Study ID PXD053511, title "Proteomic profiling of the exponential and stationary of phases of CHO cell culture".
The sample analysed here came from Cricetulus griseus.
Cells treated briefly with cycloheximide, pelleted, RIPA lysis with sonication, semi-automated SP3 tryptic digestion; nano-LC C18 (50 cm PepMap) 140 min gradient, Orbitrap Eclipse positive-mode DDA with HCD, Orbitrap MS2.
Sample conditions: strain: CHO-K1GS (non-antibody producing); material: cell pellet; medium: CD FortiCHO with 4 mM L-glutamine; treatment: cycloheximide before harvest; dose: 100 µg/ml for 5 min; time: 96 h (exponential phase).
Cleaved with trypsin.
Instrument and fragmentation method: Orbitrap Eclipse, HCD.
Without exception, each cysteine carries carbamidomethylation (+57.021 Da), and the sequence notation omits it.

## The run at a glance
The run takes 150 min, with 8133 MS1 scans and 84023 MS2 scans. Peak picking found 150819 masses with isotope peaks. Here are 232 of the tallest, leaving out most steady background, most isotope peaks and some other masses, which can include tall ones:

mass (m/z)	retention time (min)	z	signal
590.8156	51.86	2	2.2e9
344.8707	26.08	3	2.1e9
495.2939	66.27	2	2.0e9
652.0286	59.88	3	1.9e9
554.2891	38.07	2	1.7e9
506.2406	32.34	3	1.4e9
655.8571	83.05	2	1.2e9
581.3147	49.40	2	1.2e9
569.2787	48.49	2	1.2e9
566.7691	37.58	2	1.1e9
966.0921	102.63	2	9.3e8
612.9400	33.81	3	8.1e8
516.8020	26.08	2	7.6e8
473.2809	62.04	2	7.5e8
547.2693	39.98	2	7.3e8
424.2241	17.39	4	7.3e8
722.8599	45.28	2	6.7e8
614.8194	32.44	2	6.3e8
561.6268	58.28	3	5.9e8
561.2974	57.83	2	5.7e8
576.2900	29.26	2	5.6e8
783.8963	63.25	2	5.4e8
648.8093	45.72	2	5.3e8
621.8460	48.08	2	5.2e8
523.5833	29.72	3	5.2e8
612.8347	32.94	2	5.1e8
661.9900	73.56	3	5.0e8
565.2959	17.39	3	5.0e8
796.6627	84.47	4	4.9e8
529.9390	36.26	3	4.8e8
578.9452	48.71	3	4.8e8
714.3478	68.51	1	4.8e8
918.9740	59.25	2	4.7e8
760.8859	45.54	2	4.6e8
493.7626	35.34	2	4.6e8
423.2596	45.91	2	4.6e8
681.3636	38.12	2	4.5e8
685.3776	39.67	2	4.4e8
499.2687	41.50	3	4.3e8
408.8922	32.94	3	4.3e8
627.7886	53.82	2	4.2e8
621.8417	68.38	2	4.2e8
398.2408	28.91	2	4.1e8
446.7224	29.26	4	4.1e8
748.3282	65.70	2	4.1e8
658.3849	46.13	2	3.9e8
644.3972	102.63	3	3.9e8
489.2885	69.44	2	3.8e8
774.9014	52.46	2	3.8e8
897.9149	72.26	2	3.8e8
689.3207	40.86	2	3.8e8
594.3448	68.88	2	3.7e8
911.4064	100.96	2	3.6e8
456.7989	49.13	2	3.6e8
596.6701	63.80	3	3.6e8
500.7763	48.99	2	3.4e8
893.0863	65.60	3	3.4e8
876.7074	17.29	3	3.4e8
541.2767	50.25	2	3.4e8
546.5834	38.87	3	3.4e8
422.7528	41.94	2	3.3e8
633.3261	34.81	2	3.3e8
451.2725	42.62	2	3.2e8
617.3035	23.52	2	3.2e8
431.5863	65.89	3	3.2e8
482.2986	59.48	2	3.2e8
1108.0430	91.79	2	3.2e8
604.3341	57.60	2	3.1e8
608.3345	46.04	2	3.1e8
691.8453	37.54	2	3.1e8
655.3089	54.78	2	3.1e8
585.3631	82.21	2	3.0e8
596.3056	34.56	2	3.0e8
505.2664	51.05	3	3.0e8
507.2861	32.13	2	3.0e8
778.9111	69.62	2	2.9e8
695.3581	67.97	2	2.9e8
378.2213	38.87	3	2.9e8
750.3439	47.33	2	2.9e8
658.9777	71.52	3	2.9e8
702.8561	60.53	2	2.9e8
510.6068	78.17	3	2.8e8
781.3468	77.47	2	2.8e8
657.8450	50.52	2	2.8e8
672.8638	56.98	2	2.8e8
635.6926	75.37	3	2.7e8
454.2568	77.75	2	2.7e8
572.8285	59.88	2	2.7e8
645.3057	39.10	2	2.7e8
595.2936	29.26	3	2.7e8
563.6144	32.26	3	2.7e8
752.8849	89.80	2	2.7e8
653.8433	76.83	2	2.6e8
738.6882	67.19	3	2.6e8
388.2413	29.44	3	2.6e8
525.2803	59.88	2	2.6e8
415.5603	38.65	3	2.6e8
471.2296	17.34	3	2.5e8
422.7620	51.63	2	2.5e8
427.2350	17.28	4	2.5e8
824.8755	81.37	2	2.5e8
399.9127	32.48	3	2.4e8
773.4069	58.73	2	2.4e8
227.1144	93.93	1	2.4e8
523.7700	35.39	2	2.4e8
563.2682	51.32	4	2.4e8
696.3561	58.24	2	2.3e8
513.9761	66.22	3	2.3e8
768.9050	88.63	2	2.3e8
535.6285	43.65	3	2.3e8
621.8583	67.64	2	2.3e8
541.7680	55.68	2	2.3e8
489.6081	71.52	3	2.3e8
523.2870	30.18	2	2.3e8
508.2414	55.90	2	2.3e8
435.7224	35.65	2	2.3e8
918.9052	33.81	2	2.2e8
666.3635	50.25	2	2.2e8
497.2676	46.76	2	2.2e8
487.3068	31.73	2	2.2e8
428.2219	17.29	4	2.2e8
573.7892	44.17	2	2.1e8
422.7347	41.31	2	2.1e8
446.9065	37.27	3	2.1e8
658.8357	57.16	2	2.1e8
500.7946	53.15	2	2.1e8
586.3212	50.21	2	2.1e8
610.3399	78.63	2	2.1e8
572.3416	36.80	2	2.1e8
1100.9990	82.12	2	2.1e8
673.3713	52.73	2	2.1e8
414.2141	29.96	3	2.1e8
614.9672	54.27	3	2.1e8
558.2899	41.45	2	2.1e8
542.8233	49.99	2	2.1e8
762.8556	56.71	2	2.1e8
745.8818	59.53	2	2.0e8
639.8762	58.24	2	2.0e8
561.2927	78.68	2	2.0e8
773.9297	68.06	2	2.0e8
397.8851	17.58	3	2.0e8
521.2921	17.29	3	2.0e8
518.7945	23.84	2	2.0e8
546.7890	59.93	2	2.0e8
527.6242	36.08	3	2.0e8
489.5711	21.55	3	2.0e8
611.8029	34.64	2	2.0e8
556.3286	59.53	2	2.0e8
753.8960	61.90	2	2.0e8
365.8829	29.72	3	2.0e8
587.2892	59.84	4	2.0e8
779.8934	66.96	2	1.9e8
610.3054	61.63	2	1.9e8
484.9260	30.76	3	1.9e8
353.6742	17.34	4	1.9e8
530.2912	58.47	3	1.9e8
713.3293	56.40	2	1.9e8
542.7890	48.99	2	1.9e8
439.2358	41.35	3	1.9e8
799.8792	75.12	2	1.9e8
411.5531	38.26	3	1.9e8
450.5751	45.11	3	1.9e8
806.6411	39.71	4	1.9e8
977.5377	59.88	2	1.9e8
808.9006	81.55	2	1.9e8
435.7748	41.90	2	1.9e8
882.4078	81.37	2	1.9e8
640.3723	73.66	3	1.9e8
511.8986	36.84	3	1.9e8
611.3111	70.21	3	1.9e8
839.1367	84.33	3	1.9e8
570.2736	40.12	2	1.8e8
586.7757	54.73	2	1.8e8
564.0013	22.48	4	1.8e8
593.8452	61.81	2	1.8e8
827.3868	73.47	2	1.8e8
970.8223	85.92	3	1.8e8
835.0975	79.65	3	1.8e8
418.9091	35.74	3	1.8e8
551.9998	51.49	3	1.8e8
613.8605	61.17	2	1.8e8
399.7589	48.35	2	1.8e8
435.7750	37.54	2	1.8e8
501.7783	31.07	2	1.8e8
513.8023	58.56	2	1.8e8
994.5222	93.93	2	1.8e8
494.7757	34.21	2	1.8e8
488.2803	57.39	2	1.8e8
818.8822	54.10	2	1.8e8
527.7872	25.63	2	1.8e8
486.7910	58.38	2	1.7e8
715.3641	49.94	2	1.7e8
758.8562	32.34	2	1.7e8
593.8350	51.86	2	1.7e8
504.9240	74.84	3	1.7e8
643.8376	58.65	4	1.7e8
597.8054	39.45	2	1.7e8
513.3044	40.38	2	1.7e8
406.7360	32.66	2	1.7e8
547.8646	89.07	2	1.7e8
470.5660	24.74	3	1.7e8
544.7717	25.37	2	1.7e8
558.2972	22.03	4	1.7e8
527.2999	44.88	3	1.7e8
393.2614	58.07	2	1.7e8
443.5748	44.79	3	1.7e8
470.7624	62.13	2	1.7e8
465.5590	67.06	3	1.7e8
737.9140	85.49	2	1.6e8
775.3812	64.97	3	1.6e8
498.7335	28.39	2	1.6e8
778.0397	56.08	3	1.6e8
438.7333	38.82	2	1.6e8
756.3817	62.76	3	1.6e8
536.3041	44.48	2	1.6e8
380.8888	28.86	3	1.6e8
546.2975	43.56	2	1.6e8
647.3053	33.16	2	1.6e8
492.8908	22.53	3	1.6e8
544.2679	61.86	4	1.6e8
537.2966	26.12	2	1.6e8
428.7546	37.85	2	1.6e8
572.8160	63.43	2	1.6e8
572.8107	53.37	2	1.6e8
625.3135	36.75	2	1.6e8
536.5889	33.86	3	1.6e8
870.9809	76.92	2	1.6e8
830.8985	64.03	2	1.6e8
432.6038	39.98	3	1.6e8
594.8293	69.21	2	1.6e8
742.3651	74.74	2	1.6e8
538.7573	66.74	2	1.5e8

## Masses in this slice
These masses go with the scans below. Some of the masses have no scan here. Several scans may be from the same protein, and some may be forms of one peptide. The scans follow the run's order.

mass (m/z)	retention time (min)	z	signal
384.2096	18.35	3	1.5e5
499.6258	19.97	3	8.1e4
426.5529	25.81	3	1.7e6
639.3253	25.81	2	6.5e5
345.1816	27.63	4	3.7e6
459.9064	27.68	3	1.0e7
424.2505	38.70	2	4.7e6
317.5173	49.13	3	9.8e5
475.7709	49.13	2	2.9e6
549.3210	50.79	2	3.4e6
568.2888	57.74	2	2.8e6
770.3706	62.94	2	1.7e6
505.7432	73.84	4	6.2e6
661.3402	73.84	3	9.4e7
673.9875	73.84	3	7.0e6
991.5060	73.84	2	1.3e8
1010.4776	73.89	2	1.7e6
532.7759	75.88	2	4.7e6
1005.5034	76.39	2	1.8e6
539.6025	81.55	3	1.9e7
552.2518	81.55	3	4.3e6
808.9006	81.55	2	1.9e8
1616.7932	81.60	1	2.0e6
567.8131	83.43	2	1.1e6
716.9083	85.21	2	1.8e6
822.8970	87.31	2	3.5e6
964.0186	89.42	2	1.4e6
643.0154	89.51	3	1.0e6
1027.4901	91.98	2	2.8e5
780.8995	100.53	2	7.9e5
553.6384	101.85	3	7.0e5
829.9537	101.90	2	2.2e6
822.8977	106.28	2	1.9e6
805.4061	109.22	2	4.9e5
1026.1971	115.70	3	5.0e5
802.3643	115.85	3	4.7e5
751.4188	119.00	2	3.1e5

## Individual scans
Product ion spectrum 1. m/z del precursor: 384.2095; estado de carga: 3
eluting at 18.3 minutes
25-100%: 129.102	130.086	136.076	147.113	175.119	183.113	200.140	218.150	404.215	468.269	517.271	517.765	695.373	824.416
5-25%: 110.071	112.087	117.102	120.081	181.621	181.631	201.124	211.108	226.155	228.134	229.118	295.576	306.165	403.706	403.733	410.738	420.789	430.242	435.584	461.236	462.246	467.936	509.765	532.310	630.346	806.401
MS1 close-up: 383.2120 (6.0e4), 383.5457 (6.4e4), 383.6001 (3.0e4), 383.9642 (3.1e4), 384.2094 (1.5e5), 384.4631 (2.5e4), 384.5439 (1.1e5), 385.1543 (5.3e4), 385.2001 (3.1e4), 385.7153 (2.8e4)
Peptide call: VQVEYKGEAK
Probability correct: 99%
Not ruled out: none found
Marked peaks: 147.113: y1, 218.150: y2, 404.215: y4, 532.310: y5, 695.373: y6, 824.416: y7, 462.246: y8(2+), 228.134: b2, 129.102: y1-H2O, 130.086: y1-NH3, 201.124: y2-NH3, 806.401: y7-H2O, 403.706: y7-H2O(2+), 517.271: y9-H2O(2+), 517.765: y9-NH3(2+), 211.108: b2-NH3, 200.140: a2, 229.118: internal VE, 136.076: imm. Y

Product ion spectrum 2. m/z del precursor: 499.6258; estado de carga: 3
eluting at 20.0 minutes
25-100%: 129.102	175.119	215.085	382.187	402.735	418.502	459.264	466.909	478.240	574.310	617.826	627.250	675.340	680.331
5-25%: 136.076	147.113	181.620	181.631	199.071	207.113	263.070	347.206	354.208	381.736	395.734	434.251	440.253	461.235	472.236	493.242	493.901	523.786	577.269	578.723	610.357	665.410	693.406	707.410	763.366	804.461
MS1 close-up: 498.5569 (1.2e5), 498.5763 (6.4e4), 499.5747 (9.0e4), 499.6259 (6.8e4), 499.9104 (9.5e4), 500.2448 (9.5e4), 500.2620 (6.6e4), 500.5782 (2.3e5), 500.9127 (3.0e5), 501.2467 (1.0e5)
Peptide call: RPDKPVPPPPPTAK
Probability correct: 90%
Not ruled out: none found
Marked peaks: 147.113: y1, 610.357: y6, 707.410: y7, 354.208: y7(2+), 804.461: y8, 402.735: y8(2+), 693.406: b6, 347.206: b6(2+), 395.734: b7(2+), 129.102: y1-H2O, 665.410: a6

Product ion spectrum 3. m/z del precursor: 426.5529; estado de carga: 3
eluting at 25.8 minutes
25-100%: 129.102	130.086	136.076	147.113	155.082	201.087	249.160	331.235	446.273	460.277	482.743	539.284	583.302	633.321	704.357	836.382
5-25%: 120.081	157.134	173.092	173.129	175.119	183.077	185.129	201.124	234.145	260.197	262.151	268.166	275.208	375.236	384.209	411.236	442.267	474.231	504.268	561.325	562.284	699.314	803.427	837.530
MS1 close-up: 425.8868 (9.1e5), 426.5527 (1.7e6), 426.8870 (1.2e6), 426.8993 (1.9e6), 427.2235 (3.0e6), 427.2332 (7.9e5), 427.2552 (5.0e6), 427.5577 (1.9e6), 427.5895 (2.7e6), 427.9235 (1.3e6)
Peptide call: EAIKDCTEALK
Probability correct: 99%
Not ruled out: none found
Marked peaks: 147.113: y1, 260.197: y2, 331.235: y3, 460.277: y4, 561.325: y5, 836.382: y7, 482.743: y8(2+), 539.284: y9(2+), 201.087: b2, 442.267: b4, 129.102: y1-H2O, 130.086: y1-NH3, 474.231: y8-NH3(2+), 183.077: b2-H2O, 699.314: b6-H2O, 173.092: a2
Probably mixed in: YLAEVAAGDDKK, charge 3, m/z 427.22; its peaks: 275.208: y2, 562.284: y5, 633.321: y6, 704.357: y7, 803.427: y8

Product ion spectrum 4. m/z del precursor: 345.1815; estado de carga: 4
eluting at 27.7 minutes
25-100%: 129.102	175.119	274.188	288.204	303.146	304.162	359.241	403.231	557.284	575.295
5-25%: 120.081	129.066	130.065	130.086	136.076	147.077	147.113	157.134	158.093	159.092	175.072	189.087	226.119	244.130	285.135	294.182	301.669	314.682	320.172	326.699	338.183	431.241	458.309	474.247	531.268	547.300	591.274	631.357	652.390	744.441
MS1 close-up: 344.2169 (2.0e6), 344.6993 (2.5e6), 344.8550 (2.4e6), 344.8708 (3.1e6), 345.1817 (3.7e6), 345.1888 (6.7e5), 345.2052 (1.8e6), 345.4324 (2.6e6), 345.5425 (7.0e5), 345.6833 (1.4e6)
Peptide call: SSSEDKITVHFK
Probability correct: 99%
Not ruled out: none found
Marked peaks: 147.113: y1, 294.182: y2, 431.241: y3, 631.357: y5, 744.441: y6, 175.072: b2, 129.102: y1-H2O, 130.086: y1-NH3, 147.077: a2, 120.081: imm. F

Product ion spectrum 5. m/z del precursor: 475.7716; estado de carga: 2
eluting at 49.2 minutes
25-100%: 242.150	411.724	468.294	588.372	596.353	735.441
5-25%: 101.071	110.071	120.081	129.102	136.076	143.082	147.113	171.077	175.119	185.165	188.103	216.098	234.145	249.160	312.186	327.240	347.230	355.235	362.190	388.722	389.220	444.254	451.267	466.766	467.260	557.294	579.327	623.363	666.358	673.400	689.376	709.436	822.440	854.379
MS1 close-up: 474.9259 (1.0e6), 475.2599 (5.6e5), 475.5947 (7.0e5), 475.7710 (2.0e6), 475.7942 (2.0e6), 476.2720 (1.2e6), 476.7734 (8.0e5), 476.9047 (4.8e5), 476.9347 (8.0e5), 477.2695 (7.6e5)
Peptide call: NTFLQISK
Probability correct: 99%
Not ruled out: none found
Marked peaks: 147.113: y1, 234.145: y2, 347.230: y3, 588.372: y5, 735.441: y6, 216.098: b2, 129.102: y1-H2O, 188.103: a2, 466.766: p-H2O(2+), 467.260: p-NH3(2+), 389.220: internal FLQ, 101.071: imm. Q, 120.081: imm. F
Probably mixed in: AGLLQPPVR, charge 2, m/z 475.79; its peaks: 175.119: y1, 242.150: b3, 355.235: b4, 468.294: y4, 596.353: y5, 709.436: y6

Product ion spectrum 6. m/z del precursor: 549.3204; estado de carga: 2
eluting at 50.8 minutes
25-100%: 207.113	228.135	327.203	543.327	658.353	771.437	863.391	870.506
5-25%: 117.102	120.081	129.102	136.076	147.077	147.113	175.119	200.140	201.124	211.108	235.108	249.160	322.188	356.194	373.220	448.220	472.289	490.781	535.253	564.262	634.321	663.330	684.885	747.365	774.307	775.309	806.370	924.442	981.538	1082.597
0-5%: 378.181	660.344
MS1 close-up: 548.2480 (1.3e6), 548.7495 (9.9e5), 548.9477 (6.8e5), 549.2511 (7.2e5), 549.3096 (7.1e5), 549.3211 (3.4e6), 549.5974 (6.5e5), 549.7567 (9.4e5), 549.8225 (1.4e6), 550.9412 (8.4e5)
Peptide call: VQVLDAVPTR
Probability correct: 99%
Not ruled out: none found
Marked peaks: 175.119: y1, 373.220: y3, 472.289: y4, 543.327: y5, 658.353: y6, 771.437: y7, 870.506: y8, 228.135: b2, 327.203: b3, 356.194: y3-NH3, 981.538: y9-NH3, 490.781: y9-H2O(2+), 211.108: b2-NH3, 200.140: a2
Probably mixed in: SFGGDVSWDK, charge 2, m/z 549.25; its peaks: 147.113: y1, 235.108: b2, 448.220: y3, 535.253: y4, 634.321: y5, 806.370: y7, 863.391: y8

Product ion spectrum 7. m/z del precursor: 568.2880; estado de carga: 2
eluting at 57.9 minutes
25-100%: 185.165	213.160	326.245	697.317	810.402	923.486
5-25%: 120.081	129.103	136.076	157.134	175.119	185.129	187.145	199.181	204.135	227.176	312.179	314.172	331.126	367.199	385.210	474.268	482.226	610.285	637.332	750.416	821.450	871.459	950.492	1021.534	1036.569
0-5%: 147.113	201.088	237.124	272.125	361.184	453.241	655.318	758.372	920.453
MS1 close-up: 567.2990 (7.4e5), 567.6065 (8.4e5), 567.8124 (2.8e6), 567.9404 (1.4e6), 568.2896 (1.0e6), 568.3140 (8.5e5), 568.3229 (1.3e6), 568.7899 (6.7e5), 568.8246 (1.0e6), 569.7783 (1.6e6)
Peptide call: YTLAYVDYK
Probability correct: 90%
Not ruled out: none found
Marked peaks: 147.113: y1, 758.372: y6, 871.459: y7, 129.103: y1-H2O, 237.124: a2, 136.076: imm. Y
Probably mixed in: LAEALYIADR, charge 2, m/z 567.81; its peaks: 175.119: y1, 185.129: b2, 314.172: b3, 361.184: y3, 385.210: b4, 474.268: y4, 637.332: y5, 750.416: y6, 821.450: y7, 950.492: y8, 1021.534: y9

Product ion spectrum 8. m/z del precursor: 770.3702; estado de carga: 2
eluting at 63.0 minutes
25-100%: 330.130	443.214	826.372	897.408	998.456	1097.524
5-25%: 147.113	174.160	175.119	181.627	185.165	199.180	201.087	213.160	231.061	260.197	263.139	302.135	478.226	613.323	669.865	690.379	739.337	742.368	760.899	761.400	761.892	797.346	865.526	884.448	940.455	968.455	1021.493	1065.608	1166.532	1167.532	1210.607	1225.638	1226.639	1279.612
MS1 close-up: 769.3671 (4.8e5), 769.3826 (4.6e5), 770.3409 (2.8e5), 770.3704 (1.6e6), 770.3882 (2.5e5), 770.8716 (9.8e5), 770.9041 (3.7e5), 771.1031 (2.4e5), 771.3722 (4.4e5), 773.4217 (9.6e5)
Peptide call: DDVIVTASNFSSER
Probability correct: 99%
Not ruled out: none found
Marked peaks: 175.119: y1, 478.226: y4, 739.337: y6, 826.372: y7, 897.408: y8, 998.456: y9, 1097.524: y10, 1210.607: y11, 231.061: b2, 330.130: b3, 443.214: b4, 302.135: a3, 185.165: internal VI-CO, 213.160: internal VI

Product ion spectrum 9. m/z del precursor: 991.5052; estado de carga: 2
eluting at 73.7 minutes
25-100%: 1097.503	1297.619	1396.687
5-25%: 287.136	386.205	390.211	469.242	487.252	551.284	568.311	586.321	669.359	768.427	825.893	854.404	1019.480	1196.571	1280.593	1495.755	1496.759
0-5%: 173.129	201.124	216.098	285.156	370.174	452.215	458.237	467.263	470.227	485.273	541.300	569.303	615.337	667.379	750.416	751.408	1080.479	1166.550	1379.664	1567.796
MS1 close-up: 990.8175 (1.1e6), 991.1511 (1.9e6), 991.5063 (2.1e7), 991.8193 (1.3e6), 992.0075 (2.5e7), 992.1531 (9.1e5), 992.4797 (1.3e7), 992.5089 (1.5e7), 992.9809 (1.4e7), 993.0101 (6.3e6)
Peptide call: TVTNAVVTVPAYFNDSQR
Probability correct: 90%
Not ruled out: none found
Marked peaks: 390.211: y3, 1097.503: y9, 1196.571: y10, 1297.619: y11, 1396.687: y12, 1495.755: y13, 201.124: b2, 487.252: b5, 586.321: b6, 1080.479: y9-NH3, 1280.593: y11-NH3, 1379.664: y12-NH3, 469.242: b5-H2O, 470.227: b5-NH3, 568.311: b6-H2O, 667.379: b7-H2O, 768.427: b8-H2O, 173.129: a2, 216.098: internal TN, 285.156: internal NAV, 287.136: internal TNA, 386.205: internal VTNA, 1496.759: y13 13C

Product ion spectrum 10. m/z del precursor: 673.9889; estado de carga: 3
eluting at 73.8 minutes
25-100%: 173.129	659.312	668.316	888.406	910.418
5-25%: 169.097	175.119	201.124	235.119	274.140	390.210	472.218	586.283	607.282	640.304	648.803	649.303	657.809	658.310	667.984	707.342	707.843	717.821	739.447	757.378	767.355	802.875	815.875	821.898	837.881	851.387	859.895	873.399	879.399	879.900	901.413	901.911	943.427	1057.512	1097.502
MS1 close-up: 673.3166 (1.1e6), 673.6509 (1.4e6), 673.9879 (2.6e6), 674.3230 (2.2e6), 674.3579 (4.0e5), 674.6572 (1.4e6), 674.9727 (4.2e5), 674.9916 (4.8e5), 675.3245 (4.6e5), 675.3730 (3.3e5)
Peptide call: not identified

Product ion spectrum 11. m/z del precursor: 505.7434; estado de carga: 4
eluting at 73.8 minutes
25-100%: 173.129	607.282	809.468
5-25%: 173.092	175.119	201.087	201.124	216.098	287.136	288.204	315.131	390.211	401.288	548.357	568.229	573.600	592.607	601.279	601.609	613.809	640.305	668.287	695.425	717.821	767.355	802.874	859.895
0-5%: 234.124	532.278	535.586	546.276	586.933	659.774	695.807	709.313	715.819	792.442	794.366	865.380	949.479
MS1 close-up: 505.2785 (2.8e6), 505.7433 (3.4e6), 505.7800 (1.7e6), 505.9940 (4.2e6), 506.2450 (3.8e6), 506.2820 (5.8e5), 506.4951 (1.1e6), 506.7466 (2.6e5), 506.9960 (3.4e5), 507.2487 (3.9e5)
Peptide call: TVTNAVVTVPAYFNDSQR plus a calcium ion in place of two protons (+37.947 Da), site not determined
Probability correct: 90%
Not ruled out: none found
Marked peaks: 175.119: y1, 390.211: y3, 568.229: y9(2+), 668.287: y11(2+), 717.821: y12(2+), 767.355: y13(2+), 802.874: y14(2+), 859.895: y15(2+), 201.124: b2, 659.774: y11-NH3(2+), 709.313: y12-NH3(2+), 794.366: y14-NH3(2+), 173.129: a2, 287.136: internal TNA

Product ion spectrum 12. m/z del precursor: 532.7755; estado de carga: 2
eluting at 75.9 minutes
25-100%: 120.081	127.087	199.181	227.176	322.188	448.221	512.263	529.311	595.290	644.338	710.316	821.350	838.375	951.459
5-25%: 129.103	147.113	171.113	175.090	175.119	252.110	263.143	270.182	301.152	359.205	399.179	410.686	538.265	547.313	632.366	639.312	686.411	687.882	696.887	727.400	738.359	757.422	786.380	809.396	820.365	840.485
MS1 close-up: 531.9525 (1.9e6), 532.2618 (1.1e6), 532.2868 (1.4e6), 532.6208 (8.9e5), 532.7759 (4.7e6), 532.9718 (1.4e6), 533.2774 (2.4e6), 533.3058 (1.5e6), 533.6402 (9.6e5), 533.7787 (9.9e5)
Peptide call: LLQDFFN[Ammonia-loss]GK
Probability correct: 55%
Not ruled out: ILQDFFN[Ammonia-loss]GK 20%
Marked peaks, assuming the first: 147.113: y1, 301.152: y3, 448.221: y4, 595.290: y5, 710.316: y6, 838.375: y7, 951.459: y8, 227.176: b2, 129.103: y1-H2O, 820.365: y7-H2O, 821.350: y7-NH3, 410.686: y7-H2O(2+), 199.181: a2, 120.081: imm. F

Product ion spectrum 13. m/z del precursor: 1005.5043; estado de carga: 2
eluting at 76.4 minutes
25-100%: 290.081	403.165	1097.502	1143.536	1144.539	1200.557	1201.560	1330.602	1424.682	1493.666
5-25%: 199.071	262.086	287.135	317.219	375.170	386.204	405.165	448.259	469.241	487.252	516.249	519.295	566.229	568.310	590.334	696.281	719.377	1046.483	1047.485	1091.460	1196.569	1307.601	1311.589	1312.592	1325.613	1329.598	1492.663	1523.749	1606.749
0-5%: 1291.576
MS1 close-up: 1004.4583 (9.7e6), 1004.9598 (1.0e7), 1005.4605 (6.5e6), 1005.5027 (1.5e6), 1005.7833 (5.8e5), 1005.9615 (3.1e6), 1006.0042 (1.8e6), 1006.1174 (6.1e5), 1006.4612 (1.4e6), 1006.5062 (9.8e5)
Peptide call: TVTNAVVT[Formyl]VPAYFNDSQR
Probability correct: 40%
Not ruled out: none found
Marked peaks: 1097.502: y9, 1196.569: y10, 1325.613: y11, 1424.682: y12, 1523.749: y13, 487.252: b5, 1307.601: y11-H2O, 469.241: b5-H2O, 568.310: b6-H2O

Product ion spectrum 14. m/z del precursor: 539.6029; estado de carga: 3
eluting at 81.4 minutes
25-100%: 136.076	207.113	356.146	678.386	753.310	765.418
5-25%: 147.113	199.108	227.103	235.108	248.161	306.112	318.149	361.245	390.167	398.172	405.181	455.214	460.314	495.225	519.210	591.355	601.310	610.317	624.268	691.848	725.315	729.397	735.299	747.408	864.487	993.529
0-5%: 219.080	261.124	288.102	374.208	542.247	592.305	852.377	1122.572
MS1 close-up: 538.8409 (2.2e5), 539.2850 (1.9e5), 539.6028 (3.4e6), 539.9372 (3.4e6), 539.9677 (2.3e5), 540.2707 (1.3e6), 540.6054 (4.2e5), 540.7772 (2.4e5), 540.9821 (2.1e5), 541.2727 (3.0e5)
Peptide call: SFYPEEVSSMVLTK
Probability correct: 99%
Not ruled out: none found
Marked peaks: 147.113: y1, 248.161: y2, 361.245: y3, 460.314: y4, 591.355: y5, 678.386: y6, 765.418: y7, 864.487: y8, 993.529: y9, 1122.572: y10, 610.317: y11(2+), 691.848: y12(2+), 235.108: b2, 398.172: b3, 495.225: b4, 624.268: b5, 753.310: b6, 852.377: b7, 747.408: y7-H2O, 374.208: y7-H2O(2+), 601.310: y11-H2O(2+), 735.299: b6-H2O, 207.113: a2, 725.315: a6, 199.108: internal PE-CO, 219.080: internal SM, 227.103: internal PE, 261.124: internal YP, 288.102: internal SSM-H2O, 306.112: internal SSM, 318.149: internal SMV, 356.146: internal PEE, 390.167: internal YPE, 405.181: internal VSSM, 455.214: internal PEEV, 519.210: internal YPEE, 542.247: internal PEEVS, 136.076: imm. Y

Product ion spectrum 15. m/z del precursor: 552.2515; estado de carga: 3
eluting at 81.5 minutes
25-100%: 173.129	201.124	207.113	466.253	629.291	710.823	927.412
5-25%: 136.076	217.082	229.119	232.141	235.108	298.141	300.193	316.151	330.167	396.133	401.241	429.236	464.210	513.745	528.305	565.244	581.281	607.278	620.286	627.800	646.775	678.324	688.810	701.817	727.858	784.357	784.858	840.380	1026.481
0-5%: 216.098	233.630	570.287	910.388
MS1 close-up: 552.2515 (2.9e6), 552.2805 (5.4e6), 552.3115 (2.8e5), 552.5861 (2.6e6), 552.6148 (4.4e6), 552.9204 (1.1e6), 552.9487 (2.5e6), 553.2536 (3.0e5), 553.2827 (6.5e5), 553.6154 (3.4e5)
Peptide call: unassigned

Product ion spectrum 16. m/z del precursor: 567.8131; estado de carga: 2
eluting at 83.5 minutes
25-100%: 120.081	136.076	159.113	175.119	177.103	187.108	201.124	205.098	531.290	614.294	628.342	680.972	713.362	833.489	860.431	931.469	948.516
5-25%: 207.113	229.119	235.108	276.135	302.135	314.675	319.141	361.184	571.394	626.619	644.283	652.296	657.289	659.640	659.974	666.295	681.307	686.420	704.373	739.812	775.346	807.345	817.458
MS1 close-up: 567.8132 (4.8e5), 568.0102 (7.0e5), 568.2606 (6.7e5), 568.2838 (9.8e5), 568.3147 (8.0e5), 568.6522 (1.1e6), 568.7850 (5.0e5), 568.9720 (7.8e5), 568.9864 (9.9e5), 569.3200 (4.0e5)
Peptide call: SVDFDALLVR
Probability correct: 99%
Not ruled out: none found
Marked peaks: 175.119: y1, 571.394: y5, 686.420: y6, 833.489: y7, 948.516: y8, 187.108: b2, 302.135: b3, 159.113: a2, 120.081: imm. F
Probably mixed in: GFAFVYFER, charge 2, m/z 568.28; its peaks: 205.098: b2, 276.135: b3, 614.294: y4, 713.362: y5, 860.431: y6, 931.469: y7

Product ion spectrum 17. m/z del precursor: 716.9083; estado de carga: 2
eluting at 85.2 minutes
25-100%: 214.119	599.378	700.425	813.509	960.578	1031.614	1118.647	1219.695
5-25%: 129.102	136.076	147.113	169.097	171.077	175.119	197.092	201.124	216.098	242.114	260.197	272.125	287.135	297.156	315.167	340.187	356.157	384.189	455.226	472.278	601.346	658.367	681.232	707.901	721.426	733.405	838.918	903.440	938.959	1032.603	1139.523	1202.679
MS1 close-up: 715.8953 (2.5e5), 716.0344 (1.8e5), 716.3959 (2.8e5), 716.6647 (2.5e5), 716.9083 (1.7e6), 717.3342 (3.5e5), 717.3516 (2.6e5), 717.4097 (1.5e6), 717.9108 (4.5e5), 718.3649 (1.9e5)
Peptide call: VNTSAFLTPLELK
Probability correct: 99%
Not ruled out: none found
Marked peaks: 147.113: y1, 260.197: y2, 599.378: y5, 700.425: y6, 813.509: y7, 960.578: y8, 1031.614: y9, 1118.647: y10, 1219.695: y11, 214.119: b2, 315.167: b3, 129.102: y1-H2O, 472.278: y8-NH3(2+), 1202.679: y11-NH3, 601.346: y11-H2O(2+), 658.367: y12-H2O(2+), 197.092: b2-NH3, 297.156: b3-H2O, 384.189: b4-H2O, 455.226: b5-H2O, 707.901: p-H2O(2+), 216.098: internal NT, 340.187: internal PLE

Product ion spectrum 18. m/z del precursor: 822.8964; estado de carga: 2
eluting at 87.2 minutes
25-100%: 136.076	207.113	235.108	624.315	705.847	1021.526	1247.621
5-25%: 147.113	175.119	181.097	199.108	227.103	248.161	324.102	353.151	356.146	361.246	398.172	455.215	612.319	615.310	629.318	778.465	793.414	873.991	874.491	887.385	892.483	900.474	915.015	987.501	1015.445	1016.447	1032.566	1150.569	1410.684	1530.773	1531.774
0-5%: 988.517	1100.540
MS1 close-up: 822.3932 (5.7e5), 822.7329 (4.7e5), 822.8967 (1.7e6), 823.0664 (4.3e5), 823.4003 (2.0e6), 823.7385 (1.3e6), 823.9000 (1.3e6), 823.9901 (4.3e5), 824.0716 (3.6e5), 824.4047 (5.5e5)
Peptide call: SFYPEEVS[Formyl]SMVLTK
Probability correct: 45%
Not ruled out: SFYPEEVSS[Formyl]MVLTK 45%
Marked peaks, assuming the first: 147.113: y1, 248.161: y2, 361.246: y3, 793.414: y7, 892.483: y8, 1021.526: y9, 1150.569: y10, 1247.621: y11, 624.315: y11(2+), 1410.684: y12, 705.847: y12(2+), 235.108: b2, 398.172: b3, 615.310: y11-H2O(2+), 207.113: a2, 199.108: internal PE-CO, 227.103: internal PE, 356.146: internal PEE, 455.215: internal PEEV, 136.076: imm. Y

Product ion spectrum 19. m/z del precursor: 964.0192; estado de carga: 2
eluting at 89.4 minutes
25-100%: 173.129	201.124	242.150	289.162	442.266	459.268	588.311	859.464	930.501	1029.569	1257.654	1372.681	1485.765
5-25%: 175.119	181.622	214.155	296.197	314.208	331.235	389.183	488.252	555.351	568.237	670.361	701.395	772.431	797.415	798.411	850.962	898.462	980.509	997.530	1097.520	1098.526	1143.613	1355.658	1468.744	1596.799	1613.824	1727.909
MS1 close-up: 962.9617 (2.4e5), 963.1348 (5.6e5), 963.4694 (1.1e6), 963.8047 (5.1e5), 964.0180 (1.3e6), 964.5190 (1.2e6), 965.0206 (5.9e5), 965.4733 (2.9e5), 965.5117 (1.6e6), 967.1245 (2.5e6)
Peptide call: TVLQIDNNVASALEGINR
Probability correct: 99%
Not ruled out: none found
Marked peaks: 175.119: y1, 289.162: y2, 459.268: y4, 588.311: y5, 701.395: y6, 772.431: y7, 859.464: y8, 930.501: y9, 1029.569: y10, 1143.613: y11, 1257.654: y12, 1372.681: y13, 1485.765: y14, 1613.824: y15, 201.124: b2, 314.208: b3, 442.266: b4, 555.351: b5, 898.462: b8, 997.530: b9, 1355.658: y13-NH3, 1596.799: y15-NH3, 798.411: y15-H2O(2+), 296.197: b3-H2O, 980.509: b9-NH3, 173.129: a2, 214.155: internal LQ-CO, 242.150: internal LQ

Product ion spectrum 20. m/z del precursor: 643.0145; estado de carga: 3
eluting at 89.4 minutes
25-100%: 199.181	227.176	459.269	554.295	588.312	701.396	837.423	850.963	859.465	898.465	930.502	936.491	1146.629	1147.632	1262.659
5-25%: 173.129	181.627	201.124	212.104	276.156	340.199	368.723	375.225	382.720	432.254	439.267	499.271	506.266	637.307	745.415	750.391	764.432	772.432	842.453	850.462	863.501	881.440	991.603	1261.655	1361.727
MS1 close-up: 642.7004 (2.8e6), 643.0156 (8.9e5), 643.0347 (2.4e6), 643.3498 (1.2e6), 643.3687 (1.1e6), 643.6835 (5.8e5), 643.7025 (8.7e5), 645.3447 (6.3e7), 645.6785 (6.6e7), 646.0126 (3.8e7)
Same neutral mass as scan 19, in a different charge state and at about the same time. Recurring here: scan 19's b2, b8, y4, y5, y6, y7, y8 and y9.
Peptide call: TVLQIDNNVASALEGINR
Probability correct: 90%
Not ruled out: none found
Marked peaks: 459.269: y4, 588.312: y5, 701.396: y6, 772.432: y7, 859.465: y8, 930.502: y9, 201.124: b2, 898.465: b8, 881.440: b8-NH3, 173.129: a2
Probably mixed in: ILPNKVDPLVSLMMVEK, charge 3, m/z 642.70; its peaks: 227.176: b2, 276.156: y2, 375.225: y3, 506.266: y4, 637.307: y5, 750.391: y6, 837.423: y7, 936.491: y8, 1146.629: y10, 1261.655: y11

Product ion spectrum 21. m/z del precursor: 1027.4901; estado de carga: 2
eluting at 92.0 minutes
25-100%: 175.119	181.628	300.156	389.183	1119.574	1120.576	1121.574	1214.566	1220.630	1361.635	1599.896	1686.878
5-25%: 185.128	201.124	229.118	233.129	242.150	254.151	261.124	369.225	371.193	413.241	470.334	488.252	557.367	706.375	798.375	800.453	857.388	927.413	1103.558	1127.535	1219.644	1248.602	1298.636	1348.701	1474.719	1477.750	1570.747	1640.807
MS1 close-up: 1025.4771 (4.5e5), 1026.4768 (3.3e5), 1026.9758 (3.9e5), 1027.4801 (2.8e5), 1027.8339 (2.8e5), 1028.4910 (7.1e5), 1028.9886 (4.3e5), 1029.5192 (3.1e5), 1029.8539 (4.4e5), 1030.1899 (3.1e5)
Peptide call: YSESLLFSSLESATYSNR
Probability correct: 90%
Not ruled out: none found
Marked peaks: 175.119: y1, 798.375: y7, 927.413: y8, 1127.535: y10, 1214.566: y11, 1361.635: y12, 1474.719: y13
Probably mixed in: AIDIYEQVGTSAMDSPLLK, charge 2, m/z 1026.02; its peaks: 185.128: b2, 300.156: b3, 413.241: b4, 470.334: y4, 557.367: y5, 1119.574: y11

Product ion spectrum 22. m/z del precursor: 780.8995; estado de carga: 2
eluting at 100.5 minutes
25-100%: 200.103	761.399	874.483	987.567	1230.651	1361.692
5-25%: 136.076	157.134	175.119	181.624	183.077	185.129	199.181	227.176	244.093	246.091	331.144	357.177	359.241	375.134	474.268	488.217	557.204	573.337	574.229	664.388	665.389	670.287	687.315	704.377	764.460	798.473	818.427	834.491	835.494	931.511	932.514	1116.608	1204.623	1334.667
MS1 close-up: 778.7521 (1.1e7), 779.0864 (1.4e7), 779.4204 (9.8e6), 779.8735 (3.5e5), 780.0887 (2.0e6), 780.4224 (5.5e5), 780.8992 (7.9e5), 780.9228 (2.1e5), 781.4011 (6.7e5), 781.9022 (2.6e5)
Peptide call: AQMNELLGMVDALR
Probability correct: 99%
Not ruled out: none found
Marked peaks: 175.119: y1, 359.241: y3, 474.268: y4, 573.337: y5, 704.377: y6, 761.399: y7, 874.483: y8, 987.567: y9, 1116.608: y10, 1230.651: y11, 1361.692: y12, 200.103: b2, 331.144: b3, 574.229: b5, 687.315: b6, 183.077: b2-NH3, 557.204: b5-NH3, 670.287: b6-NH3, 157.134: internal AL-CO, 185.129: internal AL, 199.181: internal LL-CO, 227.176: internal LL, 244.093: internal NE, 246.091: internal MN, 357.177: internal NEL, 375.134: internal MNE, 488.217: internal MNEL

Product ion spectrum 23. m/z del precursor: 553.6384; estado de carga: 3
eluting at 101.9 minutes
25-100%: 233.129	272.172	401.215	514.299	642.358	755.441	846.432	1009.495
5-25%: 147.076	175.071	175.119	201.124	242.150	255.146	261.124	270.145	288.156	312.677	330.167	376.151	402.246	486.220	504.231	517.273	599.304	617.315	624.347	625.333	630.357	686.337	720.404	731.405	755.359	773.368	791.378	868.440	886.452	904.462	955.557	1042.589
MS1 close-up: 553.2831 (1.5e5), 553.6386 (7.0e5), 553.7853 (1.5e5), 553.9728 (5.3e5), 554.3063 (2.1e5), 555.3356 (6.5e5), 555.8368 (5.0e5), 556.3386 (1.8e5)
Peptide call: SSLTDISSLLQIEPR
Probability correct: 99%
Not ruled out: none found
Marked peaks: 175.119: y1, 272.172: y2, 401.215: y3, 514.299: y4, 642.358: y5, 755.441: y6, 955.557: y8, 1042.589: y9, 175.071: b2, 288.156: b3, 504.231: b5, 617.315: b6, 791.378: b8, 904.462: b9, 255.146: y2-NH3, 624.347: y5-H2O, 625.333: y5-NH3, 312.677: y5-H2O(2+), 270.145: b3-H2O, 486.220: b5-H2O, 599.304: b6-H2O, 686.337: b7-H2O, 773.368: b8-H2O, 886.452: b9-H2O, 147.076: a2, 201.124: internal SL, 242.150: internal LQ, 330.167: internal LTD

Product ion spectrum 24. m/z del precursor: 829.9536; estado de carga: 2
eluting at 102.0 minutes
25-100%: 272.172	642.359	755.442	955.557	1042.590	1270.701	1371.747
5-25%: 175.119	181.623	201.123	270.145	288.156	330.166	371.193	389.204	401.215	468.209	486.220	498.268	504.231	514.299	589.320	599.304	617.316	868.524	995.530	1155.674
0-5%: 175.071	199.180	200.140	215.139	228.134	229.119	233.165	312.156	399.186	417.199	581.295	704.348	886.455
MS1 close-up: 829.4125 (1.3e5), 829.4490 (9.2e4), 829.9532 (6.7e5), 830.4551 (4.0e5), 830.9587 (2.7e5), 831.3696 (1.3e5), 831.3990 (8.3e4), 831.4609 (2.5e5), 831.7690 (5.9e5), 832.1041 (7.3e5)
The same neutral mass as scan 23, in a different charge state and at about the same time. Shared peaks include that scan's y1, y2, y3, y4, y5, y6, y8 and y9.
Peptide call: SSLTDISSLLQIEPR
Probability correct: 99%
Not ruled out: none found
Marked peaks: 175.119: y1, 272.172: y2, 401.215: y3, 514.299: y4, 642.359: y5, 755.442: y6, 868.524: y7, 955.557: y8, 1042.590: y9, 1155.674: y10, 1270.701: y11, 1371.747: y12, 175.071: b2, 288.156: b3, 389.204: b4, 504.231: b5, 617.316: b6, 704.348: b7, 270.145: b3-H2O, 371.193: b4-H2O, 486.220: b5-H2O, 599.304: b6-H2O, 886.455: b9-H2O, 589.320: a6, 201.123: internal SL, 215.139: internal LT, 229.119: internal DI, 312.156: internal LTD-H2O, 330.166: internal LTD, 417.199: internal SLTD

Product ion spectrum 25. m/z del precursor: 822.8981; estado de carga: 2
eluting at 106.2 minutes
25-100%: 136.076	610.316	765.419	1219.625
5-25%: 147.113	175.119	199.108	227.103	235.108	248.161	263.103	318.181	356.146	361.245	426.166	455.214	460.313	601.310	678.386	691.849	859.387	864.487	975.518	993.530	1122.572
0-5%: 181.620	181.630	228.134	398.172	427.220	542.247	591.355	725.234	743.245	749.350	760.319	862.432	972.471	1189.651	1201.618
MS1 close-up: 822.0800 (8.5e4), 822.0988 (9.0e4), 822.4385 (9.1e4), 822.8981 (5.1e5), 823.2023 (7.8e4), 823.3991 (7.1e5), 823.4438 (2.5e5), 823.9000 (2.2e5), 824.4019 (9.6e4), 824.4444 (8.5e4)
Relative to scan 14, this peptide measures about 27.99 Da heavier. The peaks in common include that scan's y5, y6, y7, y8, y9, y10, y11(2+) and y12(2+). Moved by the same mass: that scan's b2 to 263.103, b3 to 426.166.
Peptide call: S[Formyl]FYPEEVSSMVLTK
Probability correct: 50%
Not ruled out: [Formyl]-SFYPEEVSSMVLTK 35%
Marked peaks, assuming the first: 147.113: y1, 248.161: y2, 361.245: y3, 460.313: y4, 591.355: y5, 678.386: y6, 765.419: y7, 864.487: y8, 993.530: y9, 1122.572: y10, 1219.625: y11, 610.316: y11(2+), 691.849: y12(2+), 263.103: b2, 426.166: b3, 975.518: y9-H2O, 1201.618: y11-H2O, 601.310: y11-H2O(2+), 235.108: a2, 398.172: a3, 199.108: internal PE-CO, 227.103: internal PE, 356.146: internal PEE, 455.214: internal PEEV, 542.247: internal PEEVS, 136.076: imm. Y

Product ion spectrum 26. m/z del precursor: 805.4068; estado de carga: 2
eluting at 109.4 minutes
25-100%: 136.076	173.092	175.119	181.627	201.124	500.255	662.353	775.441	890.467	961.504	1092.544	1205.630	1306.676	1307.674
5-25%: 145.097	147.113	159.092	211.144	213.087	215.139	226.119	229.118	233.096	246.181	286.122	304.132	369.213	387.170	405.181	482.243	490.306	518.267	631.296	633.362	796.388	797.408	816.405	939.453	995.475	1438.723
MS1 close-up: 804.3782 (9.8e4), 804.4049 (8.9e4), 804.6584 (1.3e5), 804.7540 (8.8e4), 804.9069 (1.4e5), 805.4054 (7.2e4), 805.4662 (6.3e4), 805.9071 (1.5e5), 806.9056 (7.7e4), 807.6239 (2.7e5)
Peptide call: TAMTLMADLGDLMVK
Probability correct: 99%
Not ruled out: none found
Marked peaks: 147.113: y1, 246.181: y2, 490.306: y4, 662.353: y6, 775.441: y7, 890.467: y8, 961.504: y9, 1092.544: y10, 1205.630: y11, 1306.676: y12, 173.092: b2, 304.132: b3, 405.181: b4, 518.267: b5, 286.122: b3-H2O, 387.170: b4-H2O, 500.255: b5-H2O, 631.296: b6-H2O, 145.097: a2, 201.124: internal DL-CO, 215.139: internal TL, 229.118: internal DL, 233.096: internal MT, 1307.674: y12 13C

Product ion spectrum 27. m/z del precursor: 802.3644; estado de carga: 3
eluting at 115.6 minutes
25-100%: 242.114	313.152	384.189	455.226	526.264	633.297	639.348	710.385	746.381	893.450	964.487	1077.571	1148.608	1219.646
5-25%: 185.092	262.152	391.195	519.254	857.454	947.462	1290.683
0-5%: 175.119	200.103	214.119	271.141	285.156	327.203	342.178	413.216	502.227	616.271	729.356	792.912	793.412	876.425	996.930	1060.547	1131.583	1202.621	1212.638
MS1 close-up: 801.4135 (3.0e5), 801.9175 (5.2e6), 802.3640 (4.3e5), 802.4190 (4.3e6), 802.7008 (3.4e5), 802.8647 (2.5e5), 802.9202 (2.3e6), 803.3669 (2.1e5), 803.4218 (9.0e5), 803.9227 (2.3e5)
Peptide call: none found

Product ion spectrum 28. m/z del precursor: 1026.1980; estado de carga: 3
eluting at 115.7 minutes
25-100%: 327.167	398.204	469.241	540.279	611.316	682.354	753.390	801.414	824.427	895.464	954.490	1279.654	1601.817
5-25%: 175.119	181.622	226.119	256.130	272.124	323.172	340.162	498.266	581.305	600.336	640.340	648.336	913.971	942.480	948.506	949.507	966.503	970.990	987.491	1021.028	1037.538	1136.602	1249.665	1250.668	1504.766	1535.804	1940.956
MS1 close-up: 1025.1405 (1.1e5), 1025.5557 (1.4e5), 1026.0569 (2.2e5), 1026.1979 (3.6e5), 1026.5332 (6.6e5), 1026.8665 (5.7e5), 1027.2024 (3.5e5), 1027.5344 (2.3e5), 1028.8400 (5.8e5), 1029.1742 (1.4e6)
Peptide call: [Acetyl]-AAAAAAAAAAAAAAVGGPQPPQPEVPEQGPALDK
Probability correct: 99%
Not ruled out: none found
Marked peaks: 600.336: y6, 954.490: y9, 1279.654: y12, 1504.766: y14, 1601.817: y15, 801.414: y15(2+), 913.971: y17(2+), 942.480: y18(2+), 970.990: y19(2+), 256.130: b3, 327.167: b4, 398.204: b5, 469.241: b6, 540.279: b7, 611.316: b8, 682.354: b9, 753.390: b10, 824.427: b11, 895.464: b12, 966.503: b13, 1037.538: b14, 1136.602: b15, 226.119: internal PQ, 323.172: internal PQP, 340.162: internal GGPQ, 648.336: internal PPQPEV

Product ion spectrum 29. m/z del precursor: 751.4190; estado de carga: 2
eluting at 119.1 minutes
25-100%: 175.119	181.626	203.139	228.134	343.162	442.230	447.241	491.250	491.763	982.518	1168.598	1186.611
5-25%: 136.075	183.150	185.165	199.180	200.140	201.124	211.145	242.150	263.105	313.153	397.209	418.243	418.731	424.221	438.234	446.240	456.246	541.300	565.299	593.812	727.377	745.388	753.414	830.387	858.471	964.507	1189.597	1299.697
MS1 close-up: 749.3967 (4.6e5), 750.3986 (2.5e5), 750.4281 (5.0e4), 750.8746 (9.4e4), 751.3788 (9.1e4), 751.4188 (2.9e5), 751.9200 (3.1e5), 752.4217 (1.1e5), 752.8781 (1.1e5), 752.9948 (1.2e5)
Peptide call: not identified

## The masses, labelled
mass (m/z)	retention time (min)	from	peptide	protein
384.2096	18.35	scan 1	VQVEYKGEAK	HSPA8
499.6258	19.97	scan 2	RPDKPVPPPPPTAK	Cd2ap
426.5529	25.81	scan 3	EAIKDCTEALK	Tomm34
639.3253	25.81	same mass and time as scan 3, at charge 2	EAIKDCTEALK	Tomm34
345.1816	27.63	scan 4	SSSEDKITVHFK	Fdx1
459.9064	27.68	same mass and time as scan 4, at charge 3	SSSEDKITVHFK	Fdx1
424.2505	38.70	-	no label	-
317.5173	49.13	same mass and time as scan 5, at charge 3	NTFLQISK	Agpat2
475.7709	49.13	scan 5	NTFLQISK	Agpat2
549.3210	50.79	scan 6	VQVLDAVPTR	Agpat2
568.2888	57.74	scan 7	YTLAYVDYK	Tomm34
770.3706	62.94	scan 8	DDVIVTASNFSSER	Gtpbp1
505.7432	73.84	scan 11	TVTNAVVTVPAYFNDSQR plus a calcium ion in place of two protons (+37.947 Da), site not determined	HSPA8
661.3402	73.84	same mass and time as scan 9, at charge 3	TVTNAVVTVPAYFNDSQR	HSPA8
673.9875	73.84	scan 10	no label	-
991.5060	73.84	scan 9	TVTNAVVTVPAYFNDSQR	HSPA8
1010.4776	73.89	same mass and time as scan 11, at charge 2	TVTNAVVTVPAYFNDSQR plus a calcium ion in place of two protons (+37.947 Da), site not determined	HSPA8
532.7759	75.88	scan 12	LLQDFFN[Ammonia-loss]GK (uncertain)	HSPA8, if the peptide is right
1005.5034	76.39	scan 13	TVTNAVVT[Formyl]VPAYFNDSQR (only a guess)	HSPA8, if the peptide is right
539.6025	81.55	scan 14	SFYPEEVSSMVLTK	HSPA8
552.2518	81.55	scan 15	no label	-
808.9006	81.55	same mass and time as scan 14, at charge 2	SFYPEEVSSMVLTK	HSPA8
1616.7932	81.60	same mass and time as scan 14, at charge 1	SFYPEEVSSMVLTK	HSPA8
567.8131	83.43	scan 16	SVDFDALLVR	Cd2ap
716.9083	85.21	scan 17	VNTSAFLTPLELK	Cd2ap
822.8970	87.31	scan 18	SFYPEEVS[Formyl]SMVLTK (site uncertain)	HSPA8
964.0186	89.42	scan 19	TVLQIDNNVASALEGINR	Tomm34
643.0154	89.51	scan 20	TVLQIDNNVASALEGINR	Tomm34
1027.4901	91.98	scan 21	YSESLLFSSLESATYSNR	Tomm34
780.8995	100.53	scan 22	AQMNELLGMVDALR	Cd2ap
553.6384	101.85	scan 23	SSLTDISSLLQIEPR	Tomm34
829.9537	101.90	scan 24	SSLTDISSLLQIEPR	Tomm34
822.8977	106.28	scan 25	S[Formyl]FYPEEVSSMVLTK (site uncertain)	HSPA8
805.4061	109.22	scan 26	TAMTLMADLGDLMVK	Agpat2
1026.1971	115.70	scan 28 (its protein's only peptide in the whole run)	[Acetyl]-AAAAAAAAAAAAAAVGGPQPPQPEVPEQGPALDK	E3 ubiquitin-protein ligase (A0A8C2M4M7) (rests on one peptide)
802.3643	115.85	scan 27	no label	-
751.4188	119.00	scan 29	no label	-

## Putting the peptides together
- Scans 1, 9, 11, 14, 18 and 25: 3 peptides of Heat shock cognate 71 kDa protein (HSPA8, P19378). These scans cover residues 103-126 and 138-155 of its 646 residues. Scans 12 and 13 may belong here too.
- Scans 2, 16, 17 and 22: 4 peptides of SH3 domain-containing kinase-binding protein 1 (Cd2ap, A0A8C2QK57). These scans cover residues 412-425, 458-467, 556-568 and 586-599 of its 637 residues.
- Scans 3, 7, 19, 20, 21, 23 and 24: 5 peptides of Mitochondrial import receptor subunit TOM34 (Tomm34, A0A3L7HDR5). These scans cover residues 101-127, 214-231, 243-253 and 277-291 of its 307 residues.
- Scans 5, 6 and 26: 3 peptides of 1-acyl-sn-glycerol-3-phosphate acyltransferase (Agpat2, A0A8C2M3I0). These scans cover residues 148-162, 225-234 and 254-261 of its 278 residues.